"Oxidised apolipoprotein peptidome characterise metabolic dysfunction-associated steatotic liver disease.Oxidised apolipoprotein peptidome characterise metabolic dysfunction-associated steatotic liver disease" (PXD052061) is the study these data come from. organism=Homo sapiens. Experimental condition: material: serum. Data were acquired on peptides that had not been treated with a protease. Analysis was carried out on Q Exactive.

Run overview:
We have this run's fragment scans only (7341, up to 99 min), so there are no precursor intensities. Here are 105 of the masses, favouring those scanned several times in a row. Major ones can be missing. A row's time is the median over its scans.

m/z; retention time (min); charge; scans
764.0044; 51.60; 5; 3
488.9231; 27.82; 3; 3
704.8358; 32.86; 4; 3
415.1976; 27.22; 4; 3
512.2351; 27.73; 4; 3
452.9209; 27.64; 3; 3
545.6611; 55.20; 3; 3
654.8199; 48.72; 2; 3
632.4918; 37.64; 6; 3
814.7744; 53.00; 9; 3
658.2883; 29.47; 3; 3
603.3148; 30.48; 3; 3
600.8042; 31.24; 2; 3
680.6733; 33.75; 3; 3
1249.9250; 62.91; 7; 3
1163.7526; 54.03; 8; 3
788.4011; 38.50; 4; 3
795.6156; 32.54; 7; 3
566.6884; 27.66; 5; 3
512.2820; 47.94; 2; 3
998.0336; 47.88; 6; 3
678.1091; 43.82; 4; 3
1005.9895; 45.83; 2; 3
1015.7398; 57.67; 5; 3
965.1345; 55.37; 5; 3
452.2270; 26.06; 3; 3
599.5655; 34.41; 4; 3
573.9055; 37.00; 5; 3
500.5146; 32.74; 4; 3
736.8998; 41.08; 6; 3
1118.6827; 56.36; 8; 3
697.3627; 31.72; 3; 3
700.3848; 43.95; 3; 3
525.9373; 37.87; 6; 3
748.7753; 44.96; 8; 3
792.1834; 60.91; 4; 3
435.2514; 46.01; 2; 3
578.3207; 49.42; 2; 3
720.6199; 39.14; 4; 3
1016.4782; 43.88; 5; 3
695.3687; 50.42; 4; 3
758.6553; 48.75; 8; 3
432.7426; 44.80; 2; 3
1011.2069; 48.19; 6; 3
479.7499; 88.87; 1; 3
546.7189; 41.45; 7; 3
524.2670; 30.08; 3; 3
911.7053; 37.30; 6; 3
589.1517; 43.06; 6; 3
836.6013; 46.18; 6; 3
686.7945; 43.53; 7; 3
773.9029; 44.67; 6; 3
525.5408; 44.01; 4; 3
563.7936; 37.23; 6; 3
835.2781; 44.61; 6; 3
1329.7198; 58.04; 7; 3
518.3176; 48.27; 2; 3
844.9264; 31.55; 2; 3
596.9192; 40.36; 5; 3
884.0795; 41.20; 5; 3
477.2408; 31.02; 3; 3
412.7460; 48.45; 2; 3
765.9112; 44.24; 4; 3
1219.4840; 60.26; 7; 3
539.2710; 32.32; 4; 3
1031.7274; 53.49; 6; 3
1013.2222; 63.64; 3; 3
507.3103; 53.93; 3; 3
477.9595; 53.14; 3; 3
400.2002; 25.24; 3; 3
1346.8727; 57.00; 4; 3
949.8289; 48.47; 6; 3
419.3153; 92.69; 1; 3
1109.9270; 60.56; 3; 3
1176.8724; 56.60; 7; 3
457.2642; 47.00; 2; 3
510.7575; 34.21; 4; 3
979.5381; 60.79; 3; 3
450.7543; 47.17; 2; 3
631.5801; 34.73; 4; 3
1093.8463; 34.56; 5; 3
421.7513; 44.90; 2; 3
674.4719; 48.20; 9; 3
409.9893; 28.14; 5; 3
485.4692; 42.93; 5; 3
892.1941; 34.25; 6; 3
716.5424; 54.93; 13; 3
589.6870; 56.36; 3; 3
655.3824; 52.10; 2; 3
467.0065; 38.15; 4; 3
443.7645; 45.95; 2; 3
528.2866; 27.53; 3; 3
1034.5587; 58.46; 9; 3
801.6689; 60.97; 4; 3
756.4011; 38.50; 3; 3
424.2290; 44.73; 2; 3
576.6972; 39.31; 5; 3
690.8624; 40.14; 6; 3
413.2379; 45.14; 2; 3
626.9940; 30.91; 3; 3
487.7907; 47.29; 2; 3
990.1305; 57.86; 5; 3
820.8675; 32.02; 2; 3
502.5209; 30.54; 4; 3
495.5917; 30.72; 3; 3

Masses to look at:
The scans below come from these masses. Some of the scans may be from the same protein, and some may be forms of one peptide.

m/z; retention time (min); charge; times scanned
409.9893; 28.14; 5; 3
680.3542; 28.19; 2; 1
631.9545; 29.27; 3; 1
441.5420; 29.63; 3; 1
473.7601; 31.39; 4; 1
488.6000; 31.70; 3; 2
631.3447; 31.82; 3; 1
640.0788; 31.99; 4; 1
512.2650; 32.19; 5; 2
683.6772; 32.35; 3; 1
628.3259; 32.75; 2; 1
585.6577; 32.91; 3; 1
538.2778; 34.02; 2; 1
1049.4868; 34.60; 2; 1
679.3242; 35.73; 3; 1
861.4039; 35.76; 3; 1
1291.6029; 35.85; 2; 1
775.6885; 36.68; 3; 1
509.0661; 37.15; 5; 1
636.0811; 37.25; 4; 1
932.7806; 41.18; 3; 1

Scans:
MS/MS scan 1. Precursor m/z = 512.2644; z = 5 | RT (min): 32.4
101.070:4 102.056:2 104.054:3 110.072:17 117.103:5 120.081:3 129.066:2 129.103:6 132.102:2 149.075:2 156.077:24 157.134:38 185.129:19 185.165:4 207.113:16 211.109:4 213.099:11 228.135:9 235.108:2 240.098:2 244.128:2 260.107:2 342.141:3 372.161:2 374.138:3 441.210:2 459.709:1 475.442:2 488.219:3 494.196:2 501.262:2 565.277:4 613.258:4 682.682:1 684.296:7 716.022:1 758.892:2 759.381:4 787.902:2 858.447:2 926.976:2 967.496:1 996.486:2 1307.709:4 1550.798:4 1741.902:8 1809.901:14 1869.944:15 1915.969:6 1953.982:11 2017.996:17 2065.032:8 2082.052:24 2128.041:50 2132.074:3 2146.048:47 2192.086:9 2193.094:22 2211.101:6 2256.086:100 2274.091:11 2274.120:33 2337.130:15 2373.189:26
Candidates: {"ALVQQM[Oxidation]EQLRQKLGPHAGDVEGH": "99%"}
Source protein: Apolipoprotein A-IV (APOA4, P06727)
Fragment matches:
101.070 4 immonium Q
102.056 2 immonium E
104.054 3 immonium M
110.072 17 immonium H
117.103 5 n/a
120.081 3 n/a
129.066 2 int. AG
129.103 6 n/a
132.102 2 n/a
149.075 2 n/a
156.077 24 y1
157.134 38 a2
185.129 19 b2
185.165 4 n/a
207.113 16 n/a
211.109 4 n/a
213.099 11 y2
228.135 9 int. VQ
235.108 2 n/a
240.098 2 n/a
244.128 2 n/a
260.107 2 n/a
342.141 3 y3
372.161 2 n/a
374.138 3 n/a
441.210 2 y4
459.709 1 y9 2+
475.442 2 y21 5+
488.219 3 y10 2+
494.196 2 n/a
501.262 2 n/a
565.277 4 n/a
613.258 4 y6
682.682 1 n/a
684.296 7 y7
716.022 1 y19 3+
758.892 2 n/a
759.381 4 n/a
787.902 2 n/a
858.447 2 n/a
926.976 2 y17-H2O 2+
967.496 1 n/a
996.486 2 n/a
1307.709 4 n/a
1550.798 4 n/a
1741.902 8 y16
1809.901 14 n/a
1869.944 15 n/a
1915.969 6 n/a
1953.982 11 y18-CH4SO
2017.996 17 y18
2065.032 8 n/a
2082.052 24 y19-CH4SO
2128.041 50 y19-H2O
2132.074 3 n/a
2146.048 47 y19
2192.086 9 n/a
2193.094 22 n/a
2211.101 6 n/a
2256.086 100 y20-H2O
2274.091 11 y20
2274.120 33 n/a
2337.130 15 n/a
2373.189 26 y21

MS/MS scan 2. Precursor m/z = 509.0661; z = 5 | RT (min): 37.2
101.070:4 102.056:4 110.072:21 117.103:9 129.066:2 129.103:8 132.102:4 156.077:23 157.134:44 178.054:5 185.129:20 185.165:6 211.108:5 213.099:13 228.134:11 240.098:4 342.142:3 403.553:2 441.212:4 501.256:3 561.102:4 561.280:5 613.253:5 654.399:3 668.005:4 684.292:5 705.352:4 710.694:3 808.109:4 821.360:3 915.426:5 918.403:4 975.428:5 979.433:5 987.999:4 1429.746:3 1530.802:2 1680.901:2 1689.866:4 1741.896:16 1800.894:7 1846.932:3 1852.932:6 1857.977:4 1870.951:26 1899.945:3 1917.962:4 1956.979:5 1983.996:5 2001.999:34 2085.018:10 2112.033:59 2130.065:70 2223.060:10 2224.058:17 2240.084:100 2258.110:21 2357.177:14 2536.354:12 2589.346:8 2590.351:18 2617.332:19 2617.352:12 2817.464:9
Against scan 1, this peptide measures about 15.99 Da lighter. Shared peaks include that scan's b2, y1, y2, y3, y4, y6, y7 and y16. Shifted by that mass, divided by the ion's charge: scan 1's y18 to 2001.999, y19 to 2130.065, y19 3+ to 710.694, y20 to 2258.110, y21 to 2357.177.
Candidates: {"ALVQQMEQLRQKLGPHAGDVEGH": "99%"}
Source protein: Apolipoprotein A-IV (APOA4, P06727)
Fragment matches:
101.070 4 immonium Q
102.056 4 immonium E
110.072 21 immonium H
117.103 9 n/a
129.066 2 int. AG
129.103 8 n/a
132.102 4 n/a
156.077 23 y1
157.134 44 a2
178.054 5 n/a
185.129 20 b2
185.165 6 n/a
211.108 5 n/a
213.099 13 y2
228.134 11 int. VQ
240.098 4 n/a
342.142 3 y3
403.553 2 n/a
441.212 4 y4
501.256 3 n/a
561.102 4 n/a
561.280 5 n/a
613.253 5 y6
654.399 3 n/a
668.005 4 y18 3+
684.292 5 y7
705.352 4 n/a
710.694 3 y19 3+
808.109 4 n/a
821.360 3 y8
915.426 5 n/a
918.403 4 y9
975.428 5 y10
979.433 5 n/a
987.999 4 n/a
1429.746 3 n/a
1530.802 2 n/a
1680.901 2 n/a
1689.866 4 n/a
1741.896 16 y16
1800.894 7 n/a
1846.932 3 n/a
1852.932 6 y17-H2O
1857.977 4 n/a
1870.951 26 y17
1899.945 3 n/a
1917.962 4 n/a
1956.979 5 n/a
1983.996 5 y18-H2O
2001.999 34 y18
2085.018 10 n/a
2112.033 59 y19-H2O
2130.065 70 y19
2223.060 10 n/a
2224.058 17 n/a
2240.084 100 y20-H2O
2258.110 21 y20
2357.177 14 y21
2536.354 12 n/a
2589.346 8 n/a
2590.351 18 n/a
2617.332 19 n/a
2617.352 12 n/a
2817.464 9 n/a

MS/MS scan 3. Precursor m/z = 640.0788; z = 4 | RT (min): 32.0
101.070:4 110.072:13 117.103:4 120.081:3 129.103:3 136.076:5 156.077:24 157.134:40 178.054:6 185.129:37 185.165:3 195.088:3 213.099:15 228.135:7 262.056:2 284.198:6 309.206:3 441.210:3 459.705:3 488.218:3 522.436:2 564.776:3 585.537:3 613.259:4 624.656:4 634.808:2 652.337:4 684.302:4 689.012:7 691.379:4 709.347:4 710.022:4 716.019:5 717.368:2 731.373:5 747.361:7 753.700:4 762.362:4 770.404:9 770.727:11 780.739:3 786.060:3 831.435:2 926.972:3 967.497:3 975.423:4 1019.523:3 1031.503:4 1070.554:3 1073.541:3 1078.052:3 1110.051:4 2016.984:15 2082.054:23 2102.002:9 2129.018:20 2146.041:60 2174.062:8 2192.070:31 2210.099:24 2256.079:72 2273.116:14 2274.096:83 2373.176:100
Same neutral mass as scan 1, at another charge and at about the same time. Recurring here: that scan's y6, y7, y9 2+, y10 2+, y19, y19 3+, y20 and y21.
Candidates: {"ALVQQM[Oxidation]EQLRQKLGPHAGDVEGH": "90%"}
Source protein: Apolipoprotein A-IV (APOA4, P06727)
Fragment matches:
101.070 4 immonium Q
110.072 13 immonium H
117.103 4 n/a
120.081 3 n/a
129.103 3 n/a
136.076 5 n/a
156.077 24 y1
157.134 40 a2
178.054 6 n/a
185.129 37 b2
185.165 3 n/a
195.088 3 y2-H2O
213.099 15 y2
228.135 7 int. VQ
262.056 2 n/a
284.198 6 b3
309.206 3 n/a
441.210 3 y4
459.705 3 y9 2+
488.218 3 y10 2+
522.436 2 n/a
564.776 3 n/a
585.537 3 n/a
613.259 4 y6
624.656 4 n/a
634.808 2 n/a
652.337 4 n/a
684.302 4 y7
689.012 7 n/a
691.379 4 n/a
709.347 4 n/a
710.022 4 n/a
716.019 5 y19 3+
717.368 2 n/a
731.373 5 n/a
747.361 7 n/a
753.700 4 n/a
762.362 4 n/a
770.404 9 n/a
770.727 11 n/a
780.739 3 n/a
786.060 3 n/a
831.435 2 n/a
926.972 3 y17-H2O 2+
967.497 3 n/a
975.423 4 y10
1019.523 3 n/a
1031.503 4 n/a
1070.554 3 n/a
1073.541 3 y19 2+
1078.052 3 n/a
1110.051 4 n/a
2016.984 15 n/a
2082.054 23 y19-CH4SO
2102.002 9 n/a
2129.018 20 y19-NH3
2146.041 60 y19
2174.062 8 n/a
2192.070 31 n/a
2210.099 24 y20-CH4SO
2256.079 72 y20-H2O
2273.116 14 n/a
2274.096 83 y20
2373.176 100 y21

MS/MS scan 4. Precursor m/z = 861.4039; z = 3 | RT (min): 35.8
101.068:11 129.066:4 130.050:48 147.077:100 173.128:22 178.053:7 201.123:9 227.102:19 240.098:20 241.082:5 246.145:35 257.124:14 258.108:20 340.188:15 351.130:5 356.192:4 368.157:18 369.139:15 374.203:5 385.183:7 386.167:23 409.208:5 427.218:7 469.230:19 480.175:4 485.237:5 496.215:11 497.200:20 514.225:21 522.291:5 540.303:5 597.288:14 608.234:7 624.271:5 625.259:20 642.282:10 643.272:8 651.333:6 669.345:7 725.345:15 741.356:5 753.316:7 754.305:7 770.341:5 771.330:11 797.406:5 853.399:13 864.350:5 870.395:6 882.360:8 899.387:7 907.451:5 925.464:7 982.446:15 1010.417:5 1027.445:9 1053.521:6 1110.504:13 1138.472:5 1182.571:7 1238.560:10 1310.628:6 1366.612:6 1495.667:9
Candidates: {"SLPELEQQQEQQQEQQQEQVQ": "99%"}
Source protein: Apolipoprotein A-IV (APOA4, P06727)
Fragment matches:
101.068 11 n/a
129.066 4 y1-H2O
130.050 48 y1-NH3
147.077 100 y1
173.128 22 a2
178.053 7 n/a
201.123 9 b2
227.102 19 n/a
240.098 20 n/a
241.082 5 n/a
246.145 35 y2
257.124 14 n/a
258.108 20 n/a
340.188 15 int. LPE
351.130 5 n/a
356.192 4 y3-H2O
368.157 18 int. EQQ-H2O
369.139 15 n/a
374.203 5 y3
385.183 7 int. QQQ
386.167 23 int. EQQ
409.208 5 b4-H2O
427.218 7 b4
469.230 19 int. PELE
480.175 4 n/a
485.237 5 y4-H2O
496.215 11 n/a
497.200 20 n/a
514.225 21 int. EQQQ
522.291 5 b5-H2O
540.303 5 b5
597.288 14 int. PELEQ
608.234 7 n/a
624.271 5 n/a
625.259 20 n/a
642.282 10 n/a
643.272 8 n/a
651.333 6 b6-H2O
669.345 7 b6
725.345 15 int. PELEQQ
741.356 5 y6-H2O
753.316 7 n/a
754.305 7 n/a
770.341 5 n/a
771.330 11 n/a
797.406 5 b7
853.399 13 n/a
864.350 5 n/a
870.395 6 y7-NH3
882.360 8 n/a
899.387 7 n/a
907.451 5 b8-H2O
925.464 7 b8
982.446 15 n/a
1010.417 5 n/a
1027.445 9 n/a
1053.521 6 b9
1110.504 13 n/a
1138.472 5 n/a
1182.571 7 b10
1238.560 10 n/a
1310.628 6 b11
1366.612 6 n/a
1495.667 9 n/a

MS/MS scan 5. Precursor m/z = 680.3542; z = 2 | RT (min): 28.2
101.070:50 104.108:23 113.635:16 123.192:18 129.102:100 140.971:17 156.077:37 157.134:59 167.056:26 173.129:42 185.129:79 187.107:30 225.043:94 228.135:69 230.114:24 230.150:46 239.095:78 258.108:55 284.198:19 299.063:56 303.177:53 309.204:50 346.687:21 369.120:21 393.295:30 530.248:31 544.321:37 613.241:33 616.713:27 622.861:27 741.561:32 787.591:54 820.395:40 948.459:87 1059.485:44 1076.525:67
Compared with scan 1, the neutral mass is about 1197.59 Da lighter. The peaks in common include scan 1's b2. Moved by the same mass: scan 1's y16 to 544.321 (y4 here), y18 to 820.395 (y6 here), y19 to 948.459 (y7 here).
Candidates: {"ALVQQM[Oxidation]EQLRQ": "95%"}
Source protein: Apolipoprotein A-IV (APOA4, P06727)
Fragment matches:
101.070 50 immonium Q
104.108 23 n/a
113.635 16 n/a
123.192 18 n/a
129.102 100 n/a
140.971 17 n/a
156.077 37 n/a
157.134 59 a2
167.056 26 n/a
173.129 42 n/a
185.129 79 b2
187.107 30 n/a
225.043 94 n/a
228.135 69 n/a
230.114 24 n/a
230.150 46 n/a
239.095 78 n/a
258.108 55 n/a
284.198 19 b3
299.063 56 n/a
303.177 53 y2
309.204 50 n/a
346.687 21 n/a
369.120 21 n/a
393.295 30 n/a
530.248 31 y8-NH3 2+
544.321 37 y4
613.241 33 n/a
616.713 27 n/a
622.861 27 n/a
741.561 32 n/a
787.591 54 n/a
820.395 40 y6
948.459 87 y7
1059.485 44 y8-NH3
1076.525 67 y8

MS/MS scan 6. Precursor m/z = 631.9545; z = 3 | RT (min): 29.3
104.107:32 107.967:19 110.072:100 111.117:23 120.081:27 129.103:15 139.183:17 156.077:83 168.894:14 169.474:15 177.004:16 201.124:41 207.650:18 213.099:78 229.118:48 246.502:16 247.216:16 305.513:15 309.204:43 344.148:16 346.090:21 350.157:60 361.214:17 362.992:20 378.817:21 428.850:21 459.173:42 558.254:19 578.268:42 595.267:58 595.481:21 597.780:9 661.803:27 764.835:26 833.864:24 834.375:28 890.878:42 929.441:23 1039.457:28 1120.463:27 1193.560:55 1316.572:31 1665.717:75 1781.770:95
Candidates: {"LDDDLEHQGGHVLDHGH": "99%"}
Source protein: Kininogen-1 (KNG1, P01042)
Fragment matches:
104.107 32 n/a
107.967 19 n/a
110.072 100 immonium H
111.117 23 n/a
120.081 27 n/a
129.103 15 n/a
139.183 17 n/a
156.077 83 y1
168.894 14 n/a
169.474 15 n/a
177.004 16 n/a
201.124 41 a2
207.650 18 n/a
213.099 78 y2
229.118 48 b2
246.502 16 n/a
247.216 16 n/a
305.513 15 n/a
309.204 43 n/a
344.148 16 b3
346.090 21 int. DDD
350.157 60 y3
361.214 17 n/a
362.992 20 n/a
378.817 21 n/a
428.850 21 n/a
459.173 42 b4
558.254 19 n/a
578.268 42 y5
595.267 58 n/a
595.481 21 n/a
597.780 9 n/a
661.803 27 y12 2+
764.835 26 n/a
833.864 24 n/a
834.375 28 n/a
890.878 42 y16 2+
929.441 23 n/a
1039.457 28 y10-NH3
1120.463 27 n/a
1193.560 55 y11
1316.572 31 b12
1665.717 75 y15
1781.770 95 n/a

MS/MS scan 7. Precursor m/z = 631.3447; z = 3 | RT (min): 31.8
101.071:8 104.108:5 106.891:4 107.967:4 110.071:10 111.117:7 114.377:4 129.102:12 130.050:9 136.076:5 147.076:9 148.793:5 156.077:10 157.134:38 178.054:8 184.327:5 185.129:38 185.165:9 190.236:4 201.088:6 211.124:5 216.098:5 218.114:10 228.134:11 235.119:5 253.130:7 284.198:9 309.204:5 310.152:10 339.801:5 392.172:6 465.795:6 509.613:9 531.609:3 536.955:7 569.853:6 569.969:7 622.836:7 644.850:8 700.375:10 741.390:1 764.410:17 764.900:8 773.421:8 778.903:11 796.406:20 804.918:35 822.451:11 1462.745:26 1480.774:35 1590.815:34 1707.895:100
Relative to scan 5, the neutral mass is about 532.32 Da heavier. Shared peaks include that scan's b2 and b3. Shifted by that mass: scan 5's y7 to 1480.774 (y12 here).
Candidates: {"ALVQQM[Oxidation]EQLRQKLGPH": "90%"}
Source protein: Apolipoprotein A-IV (APOA4, P06727)
Fragment matches:
101.071 8 immonium Q
104.108 5 n/a
106.891 4 n/a
107.967 4 n/a
110.071 10 immonium H
111.117 7 n/a
114.377 4 n/a
129.102 12 n/a
130.050 9 n/a
136.076 5 n/a
147.076 9 n/a
148.793 5 n/a
156.077 10 y1
157.134 38 a2
178.054 8 n/a
184.327 5 n/a
185.129 38 b2
185.165 9 n/a
190.236 4 n/a
201.088 6 n/a
211.124 5 n/a
216.098 5 n/a
218.114 10 n/a
228.134 11 int. VQ
235.119 5 y2-H2O
253.130 7 y2
284.198 9 b3
309.204 5 n/a
310.152 10 y3
339.801 5 n/a
392.172 6 n/a
465.795 6 n/a
509.613 9 n/a
531.609 3 n/a
536.955 7 n/a
569.853 6 n/a
569.969 7 y14 3+
622.836 7 n/a
644.850 8 n/a
700.375 10 n/a
741.390 1 n/a
764.410 17 n/a
764.900 8 n/a
773.421 8 n/a
778.903 11 n/a
796.406 20 y13-NH3 2+
804.918 35 y13 2+
822.451 11 n/a
1462.745 26 n/a
1480.774 35 y12
1590.815 34 y13-H2O
1707.895 100 y14

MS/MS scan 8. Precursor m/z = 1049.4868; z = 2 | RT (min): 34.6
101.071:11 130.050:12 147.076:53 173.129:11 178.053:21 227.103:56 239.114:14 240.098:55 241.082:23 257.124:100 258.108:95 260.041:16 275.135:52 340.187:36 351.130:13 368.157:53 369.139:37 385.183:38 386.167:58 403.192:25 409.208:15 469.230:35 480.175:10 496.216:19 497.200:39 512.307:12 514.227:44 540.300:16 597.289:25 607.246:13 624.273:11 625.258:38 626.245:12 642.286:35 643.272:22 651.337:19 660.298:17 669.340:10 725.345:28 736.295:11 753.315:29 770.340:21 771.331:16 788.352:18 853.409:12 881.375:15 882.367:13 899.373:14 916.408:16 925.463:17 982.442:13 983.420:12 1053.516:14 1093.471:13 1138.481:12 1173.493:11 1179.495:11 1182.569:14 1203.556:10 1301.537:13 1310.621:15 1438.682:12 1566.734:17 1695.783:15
Compared with scan 4, this peptide measures about 484.23 Da lighter. Shared peaks include that scan's b5, b6, b8, b9, b10, b11 and y1.
Candidates: {"SLPELEQQQEQQQEQQQ": "99%"}
Source protein: Apolipoprotein A-IV (APOA4, P06727)
Fragment matches:
101.071 11 immonium Q
130.050 12 y1-NH3
147.076 53 y1
173.129 11 a2
178.053 21 n/a
227.103 56 int. PE
239.114 14 n/a
240.098 55 n/a
241.082 23 n/a
257.124 100 y2-H2O
258.108 95 y2-NH3
260.041 16 n/a
275.135 52 y2
340.187 36 int. LPE
351.130 13 n/a
368.157 53 n/a
369.139 37 n/a
385.183 38 y3-H2O
386.167 58 y3-NH3
403.192 25 y3
409.208 15 b4-H2O
469.230 35 int. PELE
480.175 10 n/a
496.216 19 n/a
497.200 39 n/a
512.307 12 a5
514.227 44 y4-H2O
540.300 16 b5
597.289 25 int. PELEQ
607.246 13 n/a
624.273 11 n/a
625.258 38 n/a
626.245 12 n/a
642.286 35 y5-H2O
643.272 22 y5-NH3
651.337 19 b6-H2O
660.298 17 y5
669.340 10 b6
725.345 28 int. PELEQQ
736.295 11 n/a
753.315 29 n/a
770.340 21 y6-H2O
771.331 16 y6-NH3
788.352 18 y6
853.409 12 n/a
881.375 15 n/a
882.367 13 n/a
899.373 14 y7-NH3
916.408 16 y7
925.463 17 b8
982.442 13 n/a
983.420 12 n/a
1053.516 14 b9
1093.471 13 n/a
1138.481 12 n/a
1173.493 11 y9
1179.495 11 n/a
1182.569 14 b10
1203.556 10 n/a
1301.537 13 n/a
1310.621 15 b11
1438.682 12 b12
1566.734 17 b13
1695.783 15 b14

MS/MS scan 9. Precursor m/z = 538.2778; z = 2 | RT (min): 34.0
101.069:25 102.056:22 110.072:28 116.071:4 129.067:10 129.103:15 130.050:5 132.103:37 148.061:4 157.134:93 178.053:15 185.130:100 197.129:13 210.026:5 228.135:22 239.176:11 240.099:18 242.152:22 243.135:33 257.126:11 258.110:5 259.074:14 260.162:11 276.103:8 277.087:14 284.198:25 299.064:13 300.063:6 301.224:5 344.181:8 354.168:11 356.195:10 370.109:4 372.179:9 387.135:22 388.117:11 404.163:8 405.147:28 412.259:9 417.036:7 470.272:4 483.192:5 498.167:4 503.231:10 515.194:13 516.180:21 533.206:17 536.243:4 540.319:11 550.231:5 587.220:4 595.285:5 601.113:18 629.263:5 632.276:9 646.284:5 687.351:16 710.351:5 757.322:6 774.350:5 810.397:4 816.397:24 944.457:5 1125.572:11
Compared with scan 5, the neutral mass is about 284.15 Da lighter. The peaks in common include that scan's b2 and b3. Shifted by that mass: that scan's y4 to 260.162 (y2 here), y6 to 536.243 (y4 here).
Candidates: {"ALVQQM[Oxidation]EQL": "98%"}
Source protein: Apolipoprotein A-IV (APOA4, P06727)
Fragment matches:
101.069 25 n/a
102.056 22 immonium E
110.072 28 n/a
116.071 4 n/a
129.067 10 n/a
129.103 15 n/a
130.050 5 n/a
132.103 37 y1
148.061 4 n/a
157.134 93 a2
178.053 15 n/a
185.130 100 b2
197.129 13 n/a
210.026 5 n/a
228.135 22 int. VQ
239.176 11 n/a
240.099 18 int. EQ-H2O
242.152 22 y2-H2O
243.135 33 y2-NH3
257.126 11 int. QQ
258.110 5 int. EQ
259.074 14 int. M[Oxidation]E-H2O
260.162 11 y2
276.103 8 int. QM[Oxidation]
277.087 14 int. M[Oxidation]E
284.198 25 b3
299.064 13 n/a
300.063 6 n/a
301.224 5 n/a
344.181 8 n/a
354.168 11 n/a
356.195 10 int. VQQ
370.109 4 n/a
372.179 9 y3-NH3
387.135 22 int. QM[Oxidation]E-H2O
388.117 11 n/a
404.163 8 int. QQM[Oxidation]
405.147 28 int. QM[Oxidation]E
412.259 9 b4
417.036 7 n/a
470.272 4 n/a
483.192 5 n/a
498.167 4 n/a
503.231 10 int. VQQM[Oxidation]
515.194 13 n/a
516.180 21 n/a
533.206 17 int. QQM[Oxidation]E
536.243 4 y4
540.319 11 b5
550.231 5 n/a
587.220 4 n/a
595.285 5 n/a
601.113 18 n/a
629.263 5 n/a
632.276 9 n/a
646.284 5 y5-H2O
687.351 16 b6
710.351 5 n/a
757.322 6 n/a
774.350 5 y6-H2O
810.397 4 n/a
816.397 24 b7
944.457 5 b8
1125.572 11 n/a

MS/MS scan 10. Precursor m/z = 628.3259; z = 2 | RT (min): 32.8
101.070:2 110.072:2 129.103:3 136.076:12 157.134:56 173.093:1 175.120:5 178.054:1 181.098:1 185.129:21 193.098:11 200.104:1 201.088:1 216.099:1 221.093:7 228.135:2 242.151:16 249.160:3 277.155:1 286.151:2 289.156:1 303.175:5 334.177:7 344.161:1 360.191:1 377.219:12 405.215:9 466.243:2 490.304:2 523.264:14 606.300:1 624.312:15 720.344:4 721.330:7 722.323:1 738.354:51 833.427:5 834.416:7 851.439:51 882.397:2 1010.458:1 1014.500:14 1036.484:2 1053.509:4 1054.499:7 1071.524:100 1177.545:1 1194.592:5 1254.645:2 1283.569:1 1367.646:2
Candidates: {"AIGYLNTGYQR": "99%"}
Source protein: Alpha-2-macroglobulin (A2M, P01023)
Fragment matches:
101.070 2 immonium Q
110.072 2 n/a
129.103 3 n/a
136.076 12 immonium Y
157.134 56 a2
173.093 1 n/a
175.120 5 y1
178.054 1 n/a
181.098 1 n/a
185.129 21 b2
193.098 11 int. GY-CO
200.104 1 n/a
201.088 1 n/a
216.099 1 int. NT
221.093 7 int. GY
228.135 2 int. LN
242.151 16 b3
249.160 3 int. YL-CO
277.155 1 int. YL
286.151 2 y2-NH3
289.156 1 n/a
303.175 5 y2
334.177 7 int. IGY
344.161 1 n/a
360.191 1 n/a
377.219 12 a4
405.215 9 b4
466.243 2 y3
490.304 2 n/a
523.264 14 y4
606.300 1 y5-H2O
624.312 15 y5
720.344 4 y6-H2O
721.330 7 y6-NH3
722.323 1 n/a
738.354 51 y6
833.427 5 y7-H2O
834.416 7 y7-NH3
851.439 51 y7
882.397 2 n/a
1010.458 1 n/a
1014.500 14 y8
1036.484 2 n/a
1053.509 4 y9-H2O
1054.499 7 y9-NH3
1071.524 100 y9
1177.545 1 n/a
1194.592 5 n/a
1254.645 2 n/a
1283.569 1 n/a
1367.646 2 n/a

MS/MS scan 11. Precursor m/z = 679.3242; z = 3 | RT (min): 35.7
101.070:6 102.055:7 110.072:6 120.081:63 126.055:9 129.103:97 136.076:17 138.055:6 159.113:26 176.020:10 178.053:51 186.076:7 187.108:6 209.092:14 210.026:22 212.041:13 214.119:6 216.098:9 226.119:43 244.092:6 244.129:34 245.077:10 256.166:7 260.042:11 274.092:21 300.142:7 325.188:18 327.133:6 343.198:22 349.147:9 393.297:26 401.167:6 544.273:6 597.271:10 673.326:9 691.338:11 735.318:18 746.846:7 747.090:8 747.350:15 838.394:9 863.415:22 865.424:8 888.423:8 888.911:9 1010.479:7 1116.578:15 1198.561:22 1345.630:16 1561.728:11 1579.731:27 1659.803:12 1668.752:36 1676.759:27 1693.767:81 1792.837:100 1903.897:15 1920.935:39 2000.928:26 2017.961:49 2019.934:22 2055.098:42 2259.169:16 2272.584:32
Candidates: {"DKVNSFFSTFKEKESQD": "99%"}
Source protein: Apolipoprotein A-IV (APOA4, P06727)
Fragment matches:
101.070 6 immonium Q
102.055 7 immonium E
110.072 6 n/a
120.081 63 immonium F
126.055 9 n/a
129.103 97 n/a
136.076 17 n/a
138.055 6 n/a
159.113 26 n/a
176.020 10 n/a
178.053 51 n/a
186.076 7 n/a
187.108 6 n/a
209.092 14 n/a
210.026 22 n/a
212.041 13 n/a
214.119 6 int. VN
216.098 9 int. SQ
226.119 43 b2-H2O
244.092 6 y2-H2O
244.129 34 b2
245.077 10 y2-NH3
256.166 7 n/a
260.042 11 n/a
274.092 21 n/a
300.142 7 n/a
325.188 18 b3-H2O
327.133 6 n/a
343.198 22 b3
349.147 9 n/a
393.297 26 n/a
401.167 6 n/a
544.273 6 b5
597.271 10 n/a
673.326 9 y11 2+
691.338 11 b6
735.318 18 y6
746.846 7 y12 2+
747.090 8 n/a
747.350 15 n/a
838.394 9 n/a
863.415 22 y7
865.424 8 n/a
888.423 8 n/a
888.911 9 n/a
1010.479 7 y8
1116.578 15 n/a
1198.561 22 y10
1345.630 16 y11
1561.728 11 y13-H2O
1579.731 27 y13
1659.803 12 n/a
1668.752 36 n/a
1676.759 27 y14-NH3
1693.767 81 y14
1792.837 100 y15
1903.897 15 y16-NH3
1920.935 39 y16
2000.928 26 n/a
2017.961 49 n/a
2019.934 22 n/a
2055.098 42 n/a
2259.169 16 n/a
2272.584 32 n/a

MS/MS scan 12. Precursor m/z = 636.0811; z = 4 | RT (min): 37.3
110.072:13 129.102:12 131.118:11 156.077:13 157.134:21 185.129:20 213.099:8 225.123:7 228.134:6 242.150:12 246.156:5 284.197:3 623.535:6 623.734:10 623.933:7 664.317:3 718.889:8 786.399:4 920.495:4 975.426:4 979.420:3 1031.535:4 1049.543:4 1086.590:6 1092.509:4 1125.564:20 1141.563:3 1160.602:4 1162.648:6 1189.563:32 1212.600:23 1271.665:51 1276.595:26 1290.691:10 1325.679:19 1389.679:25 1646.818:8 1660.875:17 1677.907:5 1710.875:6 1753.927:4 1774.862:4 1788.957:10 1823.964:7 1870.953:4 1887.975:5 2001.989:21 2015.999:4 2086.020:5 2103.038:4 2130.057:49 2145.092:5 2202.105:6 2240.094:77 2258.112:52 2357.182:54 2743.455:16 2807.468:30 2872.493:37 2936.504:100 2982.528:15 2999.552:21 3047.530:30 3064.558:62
Same neutral mass as scan 2, at another charge and at about the same time. The peaks in common include that scan's y1, y2, y10, y17, y18, y19, y20 and y21.
Candidates: {"ALVQQMEQLRQKLGPHAGDVEGH": "90%"}
Source protein: Apolipoprotein A-IV (APOA4, P06727)
Fragment matches:
110.072 13 immonium H
129.102 12 n/a
131.118 11 n/a
156.077 13 y1
157.134 21 a2
185.129 20 b2
213.099 8 y2
225.123 7 n/a
228.134 6 n/a
242.150 12 n/a
246.156 5 n/a
284.197 3 b3
623.535 6 n/a
623.734 10 n/a
623.933 7 n/a
664.317 3 n/a
718.889 8 b12-NH3 2+
786.399 4 y21 3+
920.495 4 n/a
975.426 4 y10
979.420 3 n/a
1031.535 4 n/a
1049.543 4 n/a
1086.590 6 n/a
1092.509 4 n/a
1125.564 20 n/a
1141.563 3 n/a
1160.602 4 n/a
1162.648 6 n/a
1189.563 32 n/a
1212.600 23 n/a
1271.665 51 n/a
1276.595 26 n/a
1290.691 10 n/a
1325.679 19 n/a
1389.679 25 n/a
1646.818 8 n/a
1660.875 17 n/a
1677.907 5 n/a
1710.875 6 n/a
1753.927 4 n/a
1774.862 4 n/a
1788.957 10 n/a
1823.964 7 n/a
1870.953 4 y17
1887.975 5 n/a
2001.989 21 y18
2015.999 4 n/a
2086.020 5 n/a
2103.038 4 n/a
2130.057 49 y19
2145.092 5 n/a
2202.105 6 n/a
2240.094 77 y20-H2O
2258.112 52 y20
2357.182 54 y21
2743.455 16 n/a
2807.468 30 n/a
2872.493 37 n/a
2936.504 100 n/a
2982.528 15 n/a
2999.552 21 n/a
3047.530 30 n/a
3064.558 62 n/a

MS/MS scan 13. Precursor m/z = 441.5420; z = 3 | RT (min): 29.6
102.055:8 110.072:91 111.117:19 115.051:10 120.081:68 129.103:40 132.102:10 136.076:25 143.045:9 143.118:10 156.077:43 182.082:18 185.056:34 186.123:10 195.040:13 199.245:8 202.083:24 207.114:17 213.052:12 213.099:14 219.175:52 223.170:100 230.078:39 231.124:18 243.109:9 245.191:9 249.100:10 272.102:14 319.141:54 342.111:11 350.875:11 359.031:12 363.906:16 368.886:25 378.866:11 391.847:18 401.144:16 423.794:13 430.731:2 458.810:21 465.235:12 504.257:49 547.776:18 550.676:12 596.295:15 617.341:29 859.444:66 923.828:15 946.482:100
Candidates: {"DNFSNQIGKHY": "98%"}
Source protein: Coagulation factor V (F5, P12259)
Fragment matches:
102.055 8 n/a
110.072 91 immonium H
111.117 19 n/a
115.051 10 n/a
120.081 68 immonium F
129.103 40 n/a
132.102 10 n/a
136.076 25 immonium Y
143.045 9 n/a
143.118 10 n/a
156.077 43 n/a
182.082 18 y1
185.056 34 n/a
186.123 10 int. GK
195.040 13 n/a
199.245 8 n/a
202.083 24 a2
207.114 17 n/a
213.052 12 b2-NH3
213.099 14 n/a
219.175 52 n/a
223.170 100 n/a
230.078 39 b2
231.124 18 n/a
243.109 9 int. NQ
245.191 9 n/a
249.100 10 n/a
272.102 14 n/a
319.141 54 y2
342.111 11 n/a
350.875 11 n/a
359.031 12 n/a
363.906 16 n/a
368.886 25 n/a
378.866 11 n/a
391.847 18 n/a
401.144 16 n/a
423.794 13 n/a
430.731 2 n/a
458.810 21 n/a
465.235 12 n/a
504.257 49 y4
547.776 18 n/a
550.676 12 n/a
596.295 15 n/a
617.341 29 y5
859.444 66 y7
923.828 15 n/a
946.482 100 y8

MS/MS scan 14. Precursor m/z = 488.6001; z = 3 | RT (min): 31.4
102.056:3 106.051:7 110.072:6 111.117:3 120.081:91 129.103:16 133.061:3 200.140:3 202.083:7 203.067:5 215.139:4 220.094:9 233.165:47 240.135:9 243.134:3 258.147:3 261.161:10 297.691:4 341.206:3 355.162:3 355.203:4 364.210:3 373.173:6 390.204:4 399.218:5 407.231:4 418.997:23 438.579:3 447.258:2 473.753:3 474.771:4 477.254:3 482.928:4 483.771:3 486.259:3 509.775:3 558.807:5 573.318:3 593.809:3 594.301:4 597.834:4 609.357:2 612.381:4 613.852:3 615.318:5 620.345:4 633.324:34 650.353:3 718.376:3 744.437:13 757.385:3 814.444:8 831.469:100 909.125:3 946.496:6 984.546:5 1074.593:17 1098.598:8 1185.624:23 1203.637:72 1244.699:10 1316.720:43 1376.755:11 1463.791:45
Candidates: {"FLEKDLRDKVNS": "99%"}
Source protein: Apolipoprotein A-IV (APOA4, P06727)
Fragment matches:
102.056 3 immonium E
106.051 7 y1
110.072 6 n/a
111.117 3 n/a
120.081 91 immonium F
129.103 16 n/a
133.061 3 n/a
200.140 3 n/a
202.083 7 y2-H2O
203.067 5 y2-NH3
215.139 4 int. LE-CO
220.094 9 y2
233.165 47 a2
240.135 9 int. EK-H2O
243.134 3 int. LE
258.147 3 int. EK
261.161 10 b2
297.691 4 n/a
341.206 3 n/a
355.162 3 int. EKD-H2O
355.203 4 n/a
364.210 3 n/a
373.173 6 int. EKD
390.204 4 b3
399.218 5 n/a
407.231 4 y7-H2O 2+
418.997 23 n/a
438.579 3 n/a
447.258 2 y4
473.753 3 y8 2+
474.771 4 n/a
477.254 3 n/a
482.928 4 p-NH3 3+
483.771 3 n/a
486.259 3 int. LEKD
509.775 3 n/a
558.807 5 n/a
573.318 3 b9 2+
593.809 3 y10-NH3 2+
594.301 4 n/a
597.834 4 n/a
609.357 2 n/a
612.381 4 n/a
613.852 3 b10-H2O 2+
615.318 5 b5-H2O
620.345 4 n/a
633.324 34 b5
650.353 3 y11-NH3 2+
718.376 3 n/a
744.437 13 n/a
757.385 3 n/a
814.444 8 y7-NH3
831.469 100 y7
909.125 3 n/a
946.496 6 y8
984.546 5 n/a
1074.593 17 y9
1098.598 8 n/a
1185.624 23 y10-H2O
1203.637 72 y10
1244.699 10 b10
1316.720 43 y11
1376.755 11 n/a
1463.791 45 p

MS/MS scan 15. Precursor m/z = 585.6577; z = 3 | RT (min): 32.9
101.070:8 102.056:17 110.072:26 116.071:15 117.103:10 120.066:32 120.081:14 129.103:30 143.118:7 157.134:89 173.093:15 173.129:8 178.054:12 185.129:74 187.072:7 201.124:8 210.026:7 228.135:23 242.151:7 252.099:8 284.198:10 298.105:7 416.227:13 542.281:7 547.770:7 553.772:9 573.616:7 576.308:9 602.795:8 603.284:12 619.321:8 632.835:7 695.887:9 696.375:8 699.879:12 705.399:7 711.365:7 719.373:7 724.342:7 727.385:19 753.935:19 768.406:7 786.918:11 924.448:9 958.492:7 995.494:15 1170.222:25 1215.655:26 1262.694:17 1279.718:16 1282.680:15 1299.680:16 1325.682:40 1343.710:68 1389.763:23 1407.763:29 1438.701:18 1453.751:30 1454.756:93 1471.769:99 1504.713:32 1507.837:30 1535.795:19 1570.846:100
Against scan 7, the neutral mass is about 137.06 Da lighter. The peaks in common include that scan's b2 and b3. Moved by the same mass: scan 7's y2 to 116.071 (y1 here), y3 to 173.093 (y2 here), y12 to 1343.710 (y11 here), y14 to 1570.846 (y13 here).
Candidates: {"ALVQQM[Oxidation]EQLRQKLGP": "90%"}
Source protein: Apolipoprotein A-IV (APOA4, P06727)
Fragment matches:
101.070 8 n/a
102.056 17 immonium E
110.072 26 n/a
116.071 15 y1
117.103 10 n/a
120.066 32 n/a
120.081 14 n/a
129.103 30 n/a
143.118 7 n/a
157.134 89 a2
173.093 15 y2
173.129 8 n/a
178.054 12 n/a
185.129 74 b2
187.072 7 n/a
201.124 8 n/a
210.026 7 n/a
228.135 23 int. VQ
242.151 7 int. QL
252.099 8 n/a
284.198 10 b3
298.105 7 n/a
416.227 13 n/a
542.281 7 n/a
547.770 7 n/a
553.772 9 n/a
573.616 7 n/a
576.308 9 n/a
602.795 8 n/a
603.284 12 n/a
619.321 8 n/a
632.835 7 n/a
695.887 9 n/a
696.375 8 n/a
699.879 12 n/a
705.399 7 n/a
711.365 7 n/a
719.373 7 n/a
724.342 7 n/a
727.385 19 y12-H2O 2+
753.935 19 n/a
768.406 7 n/a
786.918 11 n/a
924.448 9 n/a
958.492 7 n/a
995.494 15 n/a
1170.222 25 n/a
1215.655 26 y10
1262.694 17 n/a
1279.718 16 y11-CH4SO
1282.680 15 n/a
1299.680 16 n/a
1325.682 40 n/a
1343.710 68 y11
1389.763 23 n/a
1407.763 29 n/a
1438.701 18 n/a
1453.751 30 y12-H2O
1454.756 93 y12-NH3
1471.769 99 y12
1504.713 32 n/a
1507.837 30 n/a
1535.795 19 n/a
1570.846 100 y13

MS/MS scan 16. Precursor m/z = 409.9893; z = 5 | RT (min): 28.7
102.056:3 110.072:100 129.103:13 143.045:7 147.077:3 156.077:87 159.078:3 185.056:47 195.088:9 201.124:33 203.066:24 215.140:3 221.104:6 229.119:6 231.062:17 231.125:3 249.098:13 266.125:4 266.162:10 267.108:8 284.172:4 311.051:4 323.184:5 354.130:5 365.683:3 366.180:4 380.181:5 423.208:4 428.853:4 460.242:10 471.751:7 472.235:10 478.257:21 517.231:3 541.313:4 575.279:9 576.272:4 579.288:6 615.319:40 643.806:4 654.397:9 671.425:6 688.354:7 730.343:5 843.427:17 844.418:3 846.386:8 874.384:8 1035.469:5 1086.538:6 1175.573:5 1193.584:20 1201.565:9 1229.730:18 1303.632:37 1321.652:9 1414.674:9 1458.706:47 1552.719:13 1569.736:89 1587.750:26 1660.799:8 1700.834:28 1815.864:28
Candidates: {"DDDLEHQGGHVLDHGHKH": "99%"}
Source protein: Kininogen-1 (KNG1, P01042)
Fragment matches:
102.056 3 immonium E
110.072 100 immonium H
129.103 13 n/a
143.045 7 n/a
147.077 3 n/a
156.077 87 y1
159.078 3 n/a
185.056 47 n/a
195.088 9 int. GH
201.124 33 int. DL-CO
203.066 24 a2
215.140 3 n/a
221.104 6 n/a
229.119 6 int. DL
231.062 17 b2
231.125 3 n/a
249.098 13 int. EH-H2O
266.125 4 int. HQ
266.162 10 y2-H2O
267.108 8 int. EH
284.172 4 y2
311.051 4 n/a
323.184 5 int. GHK
354.130 5 b6-H2O 2+
365.683 3 n/a
366.180 4 int. LDH
380.181 5 n/a
423.208 4 n/a
428.853 4 n/a
460.242 10 y4-H2O
471.751 7 y8 2+
472.235 10 n/a
478.257 21 y4
517.231 3 n/a
541.313 4 n/a
575.279 9 n/a
576.272 4 n/a
579.288 6 n/a
615.319 40 y5
643.806 4 n/a
654.397 9 n/a
671.425 6 n/a
688.354 7 n/a
730.343 5 y6
843.427 17 y7
844.418 3 n/a
846.386 8 n/a
874.384 8 n/a
1035.469 5 n/a
1086.538 6 n/a
1175.573 5 y11-H2O
1193.584 20 y11
1201.565 9 n/a
1229.730 18 n/a
1303.632 37 y12-H2O
1321.652 9 y12
1414.674 9 n/a
1458.706 47 y13
1552.719 13 n/a
1569.736 89 y14-H2O
1587.750 26 y14
1660.799 8 n/a
1700.834 28 y15
1815.864 28 y16

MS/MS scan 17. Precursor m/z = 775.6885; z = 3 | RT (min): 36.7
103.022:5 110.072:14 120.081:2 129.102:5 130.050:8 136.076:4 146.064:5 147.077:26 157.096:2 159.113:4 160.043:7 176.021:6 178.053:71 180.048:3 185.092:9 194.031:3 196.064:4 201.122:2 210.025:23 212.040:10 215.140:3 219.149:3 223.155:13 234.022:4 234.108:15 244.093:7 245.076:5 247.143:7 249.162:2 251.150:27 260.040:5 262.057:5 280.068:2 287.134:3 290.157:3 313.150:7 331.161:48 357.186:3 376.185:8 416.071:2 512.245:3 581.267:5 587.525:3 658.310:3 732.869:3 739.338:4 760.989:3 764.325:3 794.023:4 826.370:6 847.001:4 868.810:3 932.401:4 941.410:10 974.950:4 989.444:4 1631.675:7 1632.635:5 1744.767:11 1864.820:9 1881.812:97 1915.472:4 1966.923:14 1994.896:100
Candidates: {"HLSQDTGSPSGMRPWEDLPSQ": "90%"}
Source protein: Coagulation factor V (F5, P12259)
Fragment matches:
103.022 5 n/a
110.072 14 immonium H
120.081 2 n/a
129.102 5 n/a
130.050 8 y1-NH3
136.076 4 n/a
146.064 5 n/a
147.077 26 y1
157.096 2 int. SP-CO
159.113 4 n/a
160.043 7 n/a
176.021 6 n/a
178.053 71 n/a
180.048 3 n/a
185.092 9 int. SP
194.031 3 n/a
196.064 4 n/a
201.122 2 int. LS
210.025 23 n/a
212.040 10 n/a
215.140 3 n/a
219.149 3 n/a
223.155 13 a2
234.022 4 n/a
234.108 15 y2
244.093 7 int. QD
245.076 5 int. ED
247.143 7 n/a
249.162 2 n/a
251.150 27 b2
260.040 5 n/a
262.057 5 n/a
280.068 2 n/a
287.134 3 n/a
290.157 3 n/a
313.150 7 y3-H2O
331.161 48 y3
357.186 3 n/a
376.185 8 n/a
416.071 2 n/a
512.245 3 n/a
581.267 5 b5
587.525 3 n/a
658.310 3 y11 2+
732.869 3 n/a
739.338 4 b7
760.989 3 n/a
764.325 3 n/a
794.023 4 n/a
826.370 6 b8
847.001 4 n/a
868.810 3 n/a
932.401 4 b17-H2O 2+
941.410 10 b17 2+
974.950 4 n/a
989.444 4 b18-NH3 2+
1631.675 7 n/a
1632.635 5 n/a
1744.767 11 n/a
1864.820 9 n/a
1881.812 97 b17
1915.472 4 n/a
1966.923 14 n/a
1994.896 100 b18

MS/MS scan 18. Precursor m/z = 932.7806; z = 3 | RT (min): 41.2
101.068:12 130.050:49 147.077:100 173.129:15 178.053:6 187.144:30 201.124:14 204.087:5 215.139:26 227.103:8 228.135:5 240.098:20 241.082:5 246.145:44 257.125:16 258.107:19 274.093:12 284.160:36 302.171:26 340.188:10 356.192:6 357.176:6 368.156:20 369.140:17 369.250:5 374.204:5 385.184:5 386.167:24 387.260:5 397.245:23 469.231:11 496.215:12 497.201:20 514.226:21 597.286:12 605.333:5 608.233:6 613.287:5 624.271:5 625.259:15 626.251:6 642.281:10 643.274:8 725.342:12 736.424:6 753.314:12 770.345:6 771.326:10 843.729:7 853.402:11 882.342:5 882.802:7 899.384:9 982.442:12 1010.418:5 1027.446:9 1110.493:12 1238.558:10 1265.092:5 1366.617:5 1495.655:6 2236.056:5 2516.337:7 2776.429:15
Against scan 4, this peptide measures about 214.13 Da heavier. The peaks in common include that scan's y1, y2 and y3.
Candidates: {"TLSLPELEQQQEQQQEQQQEQVQ": "60%"}
Source protein: Apolipoprotein A-IV (APOA4, P06727), if the peptide is right
Fragment matches:
101.068 12 n/a
130.050 49 y1-NH3
147.077 100 y1
173.129 15 int. LS-CO
178.053 6 n/a
187.144 30 a2
201.124 14 int. LS
204.087 5 n/a
215.139 26 b2
227.103 8 int. PE
228.135 5 y2-H2O
240.098 20 int. EQ-H2O
241.082 5 n/a
246.145 44 y2
257.125 16 int. QQ
258.107 19 int. EQ
274.093 12 n/a
284.160 36 b3-H2O
302.171 26 b3
340.188 10 int. LPE
356.192 6 y3-H2O
357.176 6 y3-NH3
368.156 20 int. EQQ-H2O
369.140 17 n/a
369.250 5 n/a
374.204 5 y3
385.184 5 int. QQQ
386.167 24 int. EQQ
387.260 5 n/a
397.245 23 b4-H2O
469.231 11 int. PELE
496.215 12 n/a
497.201 20 n/a
514.226 21 int. EQQQ
597.286 12 int. PELEQ
605.333 5 n/a
608.233 6 n/a
613.287 5 n/a
624.271 5 n/a
625.259 15 n/a
626.251 6 n/a
642.281 10 n/a
643.274 8 n/a
725.342 12 int. PELEQQ
736.424 6 b7-H2O
753.314 12 n/a
770.345 6 n/a
771.326 10 n/a
843.729 7 n/a
853.402 11 n/a
882.342 5 n/a
882.802 7 n/a
899.384 9 n/a
982.442 12 n/a
1010.418 5 n/a
1027.446 9 n/a
1110.493 12 n/a
1238.558 10 n/a
1265.092 5 n/a
1366.617 5 n/a
1495.655 6 n/a
2236.056 5 n/a
2516.337 7 n/a
2776.429 15 n/a

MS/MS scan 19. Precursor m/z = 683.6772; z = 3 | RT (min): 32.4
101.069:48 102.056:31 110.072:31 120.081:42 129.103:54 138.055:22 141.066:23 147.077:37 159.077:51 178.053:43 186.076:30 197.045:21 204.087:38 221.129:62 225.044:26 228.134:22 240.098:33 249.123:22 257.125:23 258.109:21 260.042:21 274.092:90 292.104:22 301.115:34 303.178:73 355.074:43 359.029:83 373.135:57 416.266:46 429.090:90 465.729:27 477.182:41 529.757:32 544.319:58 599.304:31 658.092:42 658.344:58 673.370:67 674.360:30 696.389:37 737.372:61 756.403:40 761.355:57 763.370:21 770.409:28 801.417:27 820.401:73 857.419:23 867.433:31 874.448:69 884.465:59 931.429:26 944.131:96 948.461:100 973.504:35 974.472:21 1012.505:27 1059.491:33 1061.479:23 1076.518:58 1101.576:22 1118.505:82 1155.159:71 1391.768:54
Relative to scan 5, this peptide measures about 689.32 Da heavier. The peaks in common include that scan's y2, y4, y6, y7 and y8. Moved by the same mass: scan 5's b2 to 874.448 (b8 here), b3 to 973.504 (b9 here).
Candidates: {"GENFNKALVQQM[Oxidation]EQLRQ": "99%"}
Source protein: Apolipoprotein A-IV (APOA4, P06727)
Fragment matches:
101.069 48 n/a
102.056 31 immonium E
110.072 31 n/a
120.081 42 immonium F
129.103 54 n/a
138.055 22 n/a
141.066 23 n/a
147.077 37 y1
159.077 51 a2
178.053 43 n/a
186.076 30 n/a
197.045 21 n/a
204.087 38 n/a
221.129 62 n/a
225.044 26 n/a
228.134 22 n/a
240.098 33 n/a
249.123 22 n/a
257.125 23 n/a
258.109 21 n/a
260.042 21 n/a
274.092 90 n/a
292.104 22 n/a
301.115 34 b3
303.178 73 y2
355.074 43 n/a
359.029 83 n/a
373.135 57 n/a
416.266 46 y3
429.090 90 n/a
465.729 27 y7-H2O 2+
477.182 41 n/a
529.757 32 y8-H2O 2+
544.319 58 y4
599.304 31 n/a
658.092 42 n/a
658.344 58 n/a
673.370 67 y5
674.360 30 n/a
696.389 37 n/a
737.372 61 n/a
756.403 40 y6-CH4SO
761.355 57 b7
763.370 21 n/a
770.409 28 n/a
801.417 27 y13 2+
820.401 73 y6
857.419 23 b8-NH3
867.433 31 n/a
874.448 69 b8
884.465 59 y7-CH4SO
931.429 26 y7-NH3
944.131 96 n/a
948.461 100 y7
973.504 35 b9
974.472 21 n/a
1012.505 27 n/a
1059.491 33 y8-NH3
1061.479 23 n/a
1076.518 58 y8
1101.576 22 b10
1118.505 82 n/a
1155.159 71 n/a
1391.768 54 n/a

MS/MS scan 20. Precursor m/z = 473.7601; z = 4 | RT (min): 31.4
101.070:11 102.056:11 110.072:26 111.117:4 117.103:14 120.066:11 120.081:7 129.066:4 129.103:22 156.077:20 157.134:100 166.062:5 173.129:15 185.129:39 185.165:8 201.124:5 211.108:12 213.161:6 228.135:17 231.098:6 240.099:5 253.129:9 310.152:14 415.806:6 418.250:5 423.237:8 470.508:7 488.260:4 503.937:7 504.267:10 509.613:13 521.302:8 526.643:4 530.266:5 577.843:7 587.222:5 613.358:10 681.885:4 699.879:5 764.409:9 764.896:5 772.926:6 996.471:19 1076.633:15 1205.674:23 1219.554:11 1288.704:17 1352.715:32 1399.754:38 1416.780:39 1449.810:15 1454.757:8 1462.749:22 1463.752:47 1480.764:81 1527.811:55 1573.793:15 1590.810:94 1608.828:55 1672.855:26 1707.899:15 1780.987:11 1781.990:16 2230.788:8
The same neutral mass as scan 7, in a different charge state and at about the same time. The peaks in common include that scan's b2, y1, y2, y3, y12 and y14.
Candidates: {"ALVQQM[Oxidation]EQLRQKLGPH": "99%"}
Source protein: Apolipoprotein A-IV (APOA4, P06727)
Fragment matches:
101.070 11 immonium Q
102.056 11 immonium E
110.072 26 immonium H
111.117 4 n/a
117.103 14 n/a
120.066 11 n/a
120.081 7 n/a
129.066 4 n/a
129.103 22 n/a
156.077 20 y1
157.134 100 a2
166.062 5 n/a
173.129 15 n/a
185.129 39 b2
185.165 8 int. LV-CO
201.124 5 n/a
211.108 12 n/a
213.161 6 int. LV
228.135 17 int. VQ
231.098 6 n/a
240.099 5 n/a
253.129 9 y2
310.152 14 y3
415.806 6 n/a
418.250 5 y7 2+
423.237 8 y4
470.508 7 n/a
488.260 4 n/a
503.937 7 n/a
504.267 10 n/a
509.613 13 n/a
521.302 8 n/a
526.643 4 n/a
530.266 5 n/a
577.843 7 n/a
587.222 5 n/a
613.358 10 n/a
681.885 4 n/a
699.879 5 n/a
764.409 9 n/a
764.896 5 n/a
772.926 6 n/a
996.471 19 n/a
1076.633 15 y9
1205.674 23 y10
1219.554 11 n/a
1288.704 17 n/a
1352.715 32 y11
1399.754 38 n/a
1416.780 39 y12-CH4SO
1449.810 15 n/a
1454.757 8 n/a
1462.749 22 y12-H2O
1463.752 47 y12-NH3
1480.764 81 y12
1527.811 55 n/a
1573.793 15 n/a
1590.810 94 y13-H2O
1608.828 55 y13
1672.855 26 n/a
1707.899 15 y14
1780.987 11 n/a
1781.990 16 n/a
2230.788 8 n/a

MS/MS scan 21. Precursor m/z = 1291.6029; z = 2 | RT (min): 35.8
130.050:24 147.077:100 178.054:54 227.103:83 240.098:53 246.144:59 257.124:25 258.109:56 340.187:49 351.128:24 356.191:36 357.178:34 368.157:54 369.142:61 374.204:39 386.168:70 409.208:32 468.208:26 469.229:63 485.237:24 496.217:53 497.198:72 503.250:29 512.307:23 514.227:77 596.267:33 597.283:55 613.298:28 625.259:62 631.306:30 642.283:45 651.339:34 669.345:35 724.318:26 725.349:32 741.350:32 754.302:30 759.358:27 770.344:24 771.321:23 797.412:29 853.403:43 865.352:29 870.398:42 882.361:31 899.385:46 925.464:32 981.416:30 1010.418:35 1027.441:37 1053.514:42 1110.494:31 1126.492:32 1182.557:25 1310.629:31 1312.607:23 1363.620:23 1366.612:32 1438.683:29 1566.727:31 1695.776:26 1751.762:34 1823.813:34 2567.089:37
The same neutral mass as scan 4, at another charge and at about the same time. Recurring here: that scan's b7, b8, b9, b10, b11, y1, y2 and y3.
Candidates: {"SLPELEQQQEQQQEQQQEQVQ": "99%"}
Source protein: Apolipoprotein A-IV (APOA4, P06727)
Fragment matches:
130.050 24 y1-NH3
147.077 100 y1
178.054 54 n/a
227.103 83 n/a
240.098 53 n/a
246.144 59 y2
257.124 25 n/a
258.109 56 n/a
340.187 49 int. LPE
351.128 24 n/a
356.191 36 y3-H2O
357.178 34 y3-NH3
368.157 54 int. EQQ-H2O
369.142 61 n/a
374.204 39 y3
386.168 70 int. EQQ
409.208 32 b4-H2O
468.208 26 n/a
469.229 63 int. PELE
485.237 24 y4-H2O
496.217 53 n/a
497.198 72 n/a
503.250 29 y4
512.307 23 n/a
514.227 77 int. EQQQ
596.267 33 n/a
597.283 55 n/a
613.298 28 y5-H2O
625.259 62 n/a
631.306 30 y5
642.283 45 n/a
651.339 34 b6-H2O
669.345 35 b6
724.318 26 n/a
725.349 32 int. PELEQQ
741.350 32 y6-H2O
754.302 30 n/a
759.358 27 y6
770.344 24 n/a
771.321 23 n/a
797.412 29 b7
853.403 43 n/a
865.352 29 n/a
870.398 42 y7-NH3
882.361 31 n/a
899.385 46 n/a
925.464 32 b8
981.416 30 n/a
1010.418 35 n/a
1027.441 37 n/a
1053.514 42 b9
1110.494 31 n/a
1126.492 32 y9-H2O
1182.557 25 b10
1310.629 31 b11
1312.607 23 n/a
1363.620 23 n/a
1366.612 32 n/a
1438.683 29 b12
1566.727 31 b13
1695.776 26 b14
1751.762 34 n/a
1823.813 34 b15
2567.089 37 n/a

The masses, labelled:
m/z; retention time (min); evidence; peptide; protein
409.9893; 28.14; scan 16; DDDLEHQGGHVLDHGHKH; KNG1
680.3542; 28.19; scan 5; ALVQQM[Oxidation]EQLRQ; APOA4
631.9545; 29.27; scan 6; LDDDLEHQGGHVLDHGH; KNG1
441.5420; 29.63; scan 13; DNFSNQIGKHY; F5
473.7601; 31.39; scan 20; ALVQQM[Oxidation]EQLRQKLGPH; APOA4
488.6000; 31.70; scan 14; FLEKDLRDKVNS; APOA4
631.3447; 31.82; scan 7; ALVQQM[Oxidation]EQLRQKLGPH; APOA4
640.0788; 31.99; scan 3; ALVQQM[Oxidation]EQLRQKLGPHAGDVEGH; APOA4
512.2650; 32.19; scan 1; ALVQQM[Oxidation]EQLRQKLGPHAGDVEGH; APOA4
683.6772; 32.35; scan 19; GENFNKALVQQM[Oxidation]EQLRQ; APOA4
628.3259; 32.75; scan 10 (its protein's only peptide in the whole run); AIGYLNTGYQR; A2M (rests on one peptide)
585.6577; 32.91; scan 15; ALVQQM[Oxidation]EQLRQKLGP; APOA4
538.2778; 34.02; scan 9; ALVQQM[Oxidation]EQL; APOA4
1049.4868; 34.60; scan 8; SLPELEQQQEQQQEQQQ; APOA4
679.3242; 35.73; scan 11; DKVNSFFSTFKEKESQD; APOA4
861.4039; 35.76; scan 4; SLPELEQQQEQQQEQQQEQVQ; APOA4
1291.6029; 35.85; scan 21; SLPELEQQQEQQQEQQQEQVQ; APOA4
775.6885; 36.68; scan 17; HLSQDTGSPSGMRPWEDLPSQ; F5
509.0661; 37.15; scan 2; ALVQQMEQLRQKLGPHAGDVEGH; APOA4
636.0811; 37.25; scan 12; ALVQQMEQLRQKLGPHAGDVEGH; APOA4
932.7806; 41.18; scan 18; TLSLPELEQQQEQQQEQQQEQVQ (uncertain); APOA4, if the peptide is right

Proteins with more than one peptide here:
- Scans 1, 2, 3, 4, 5, 7, 8, 9, 11, 12, 14, 15, 19, 20 and 21: 10 peptides of Apolipoprotein A-IV (APOA4, P06727). These scans cover residues 311-339, 342-365 and 369-389 of its 396 residues. Scan 18 may belong here too.
- Scans 6 and 16: 2 peptides of Kininogen-1 (KNG1, P01042). These scans cover residues 479-497 of its 644 residues.
- Scans 13 and 17: 2 peptides of Coagulation factor V (F5, P12259). These scans cover residues 381-391 and 893-913 of its 2224 residues.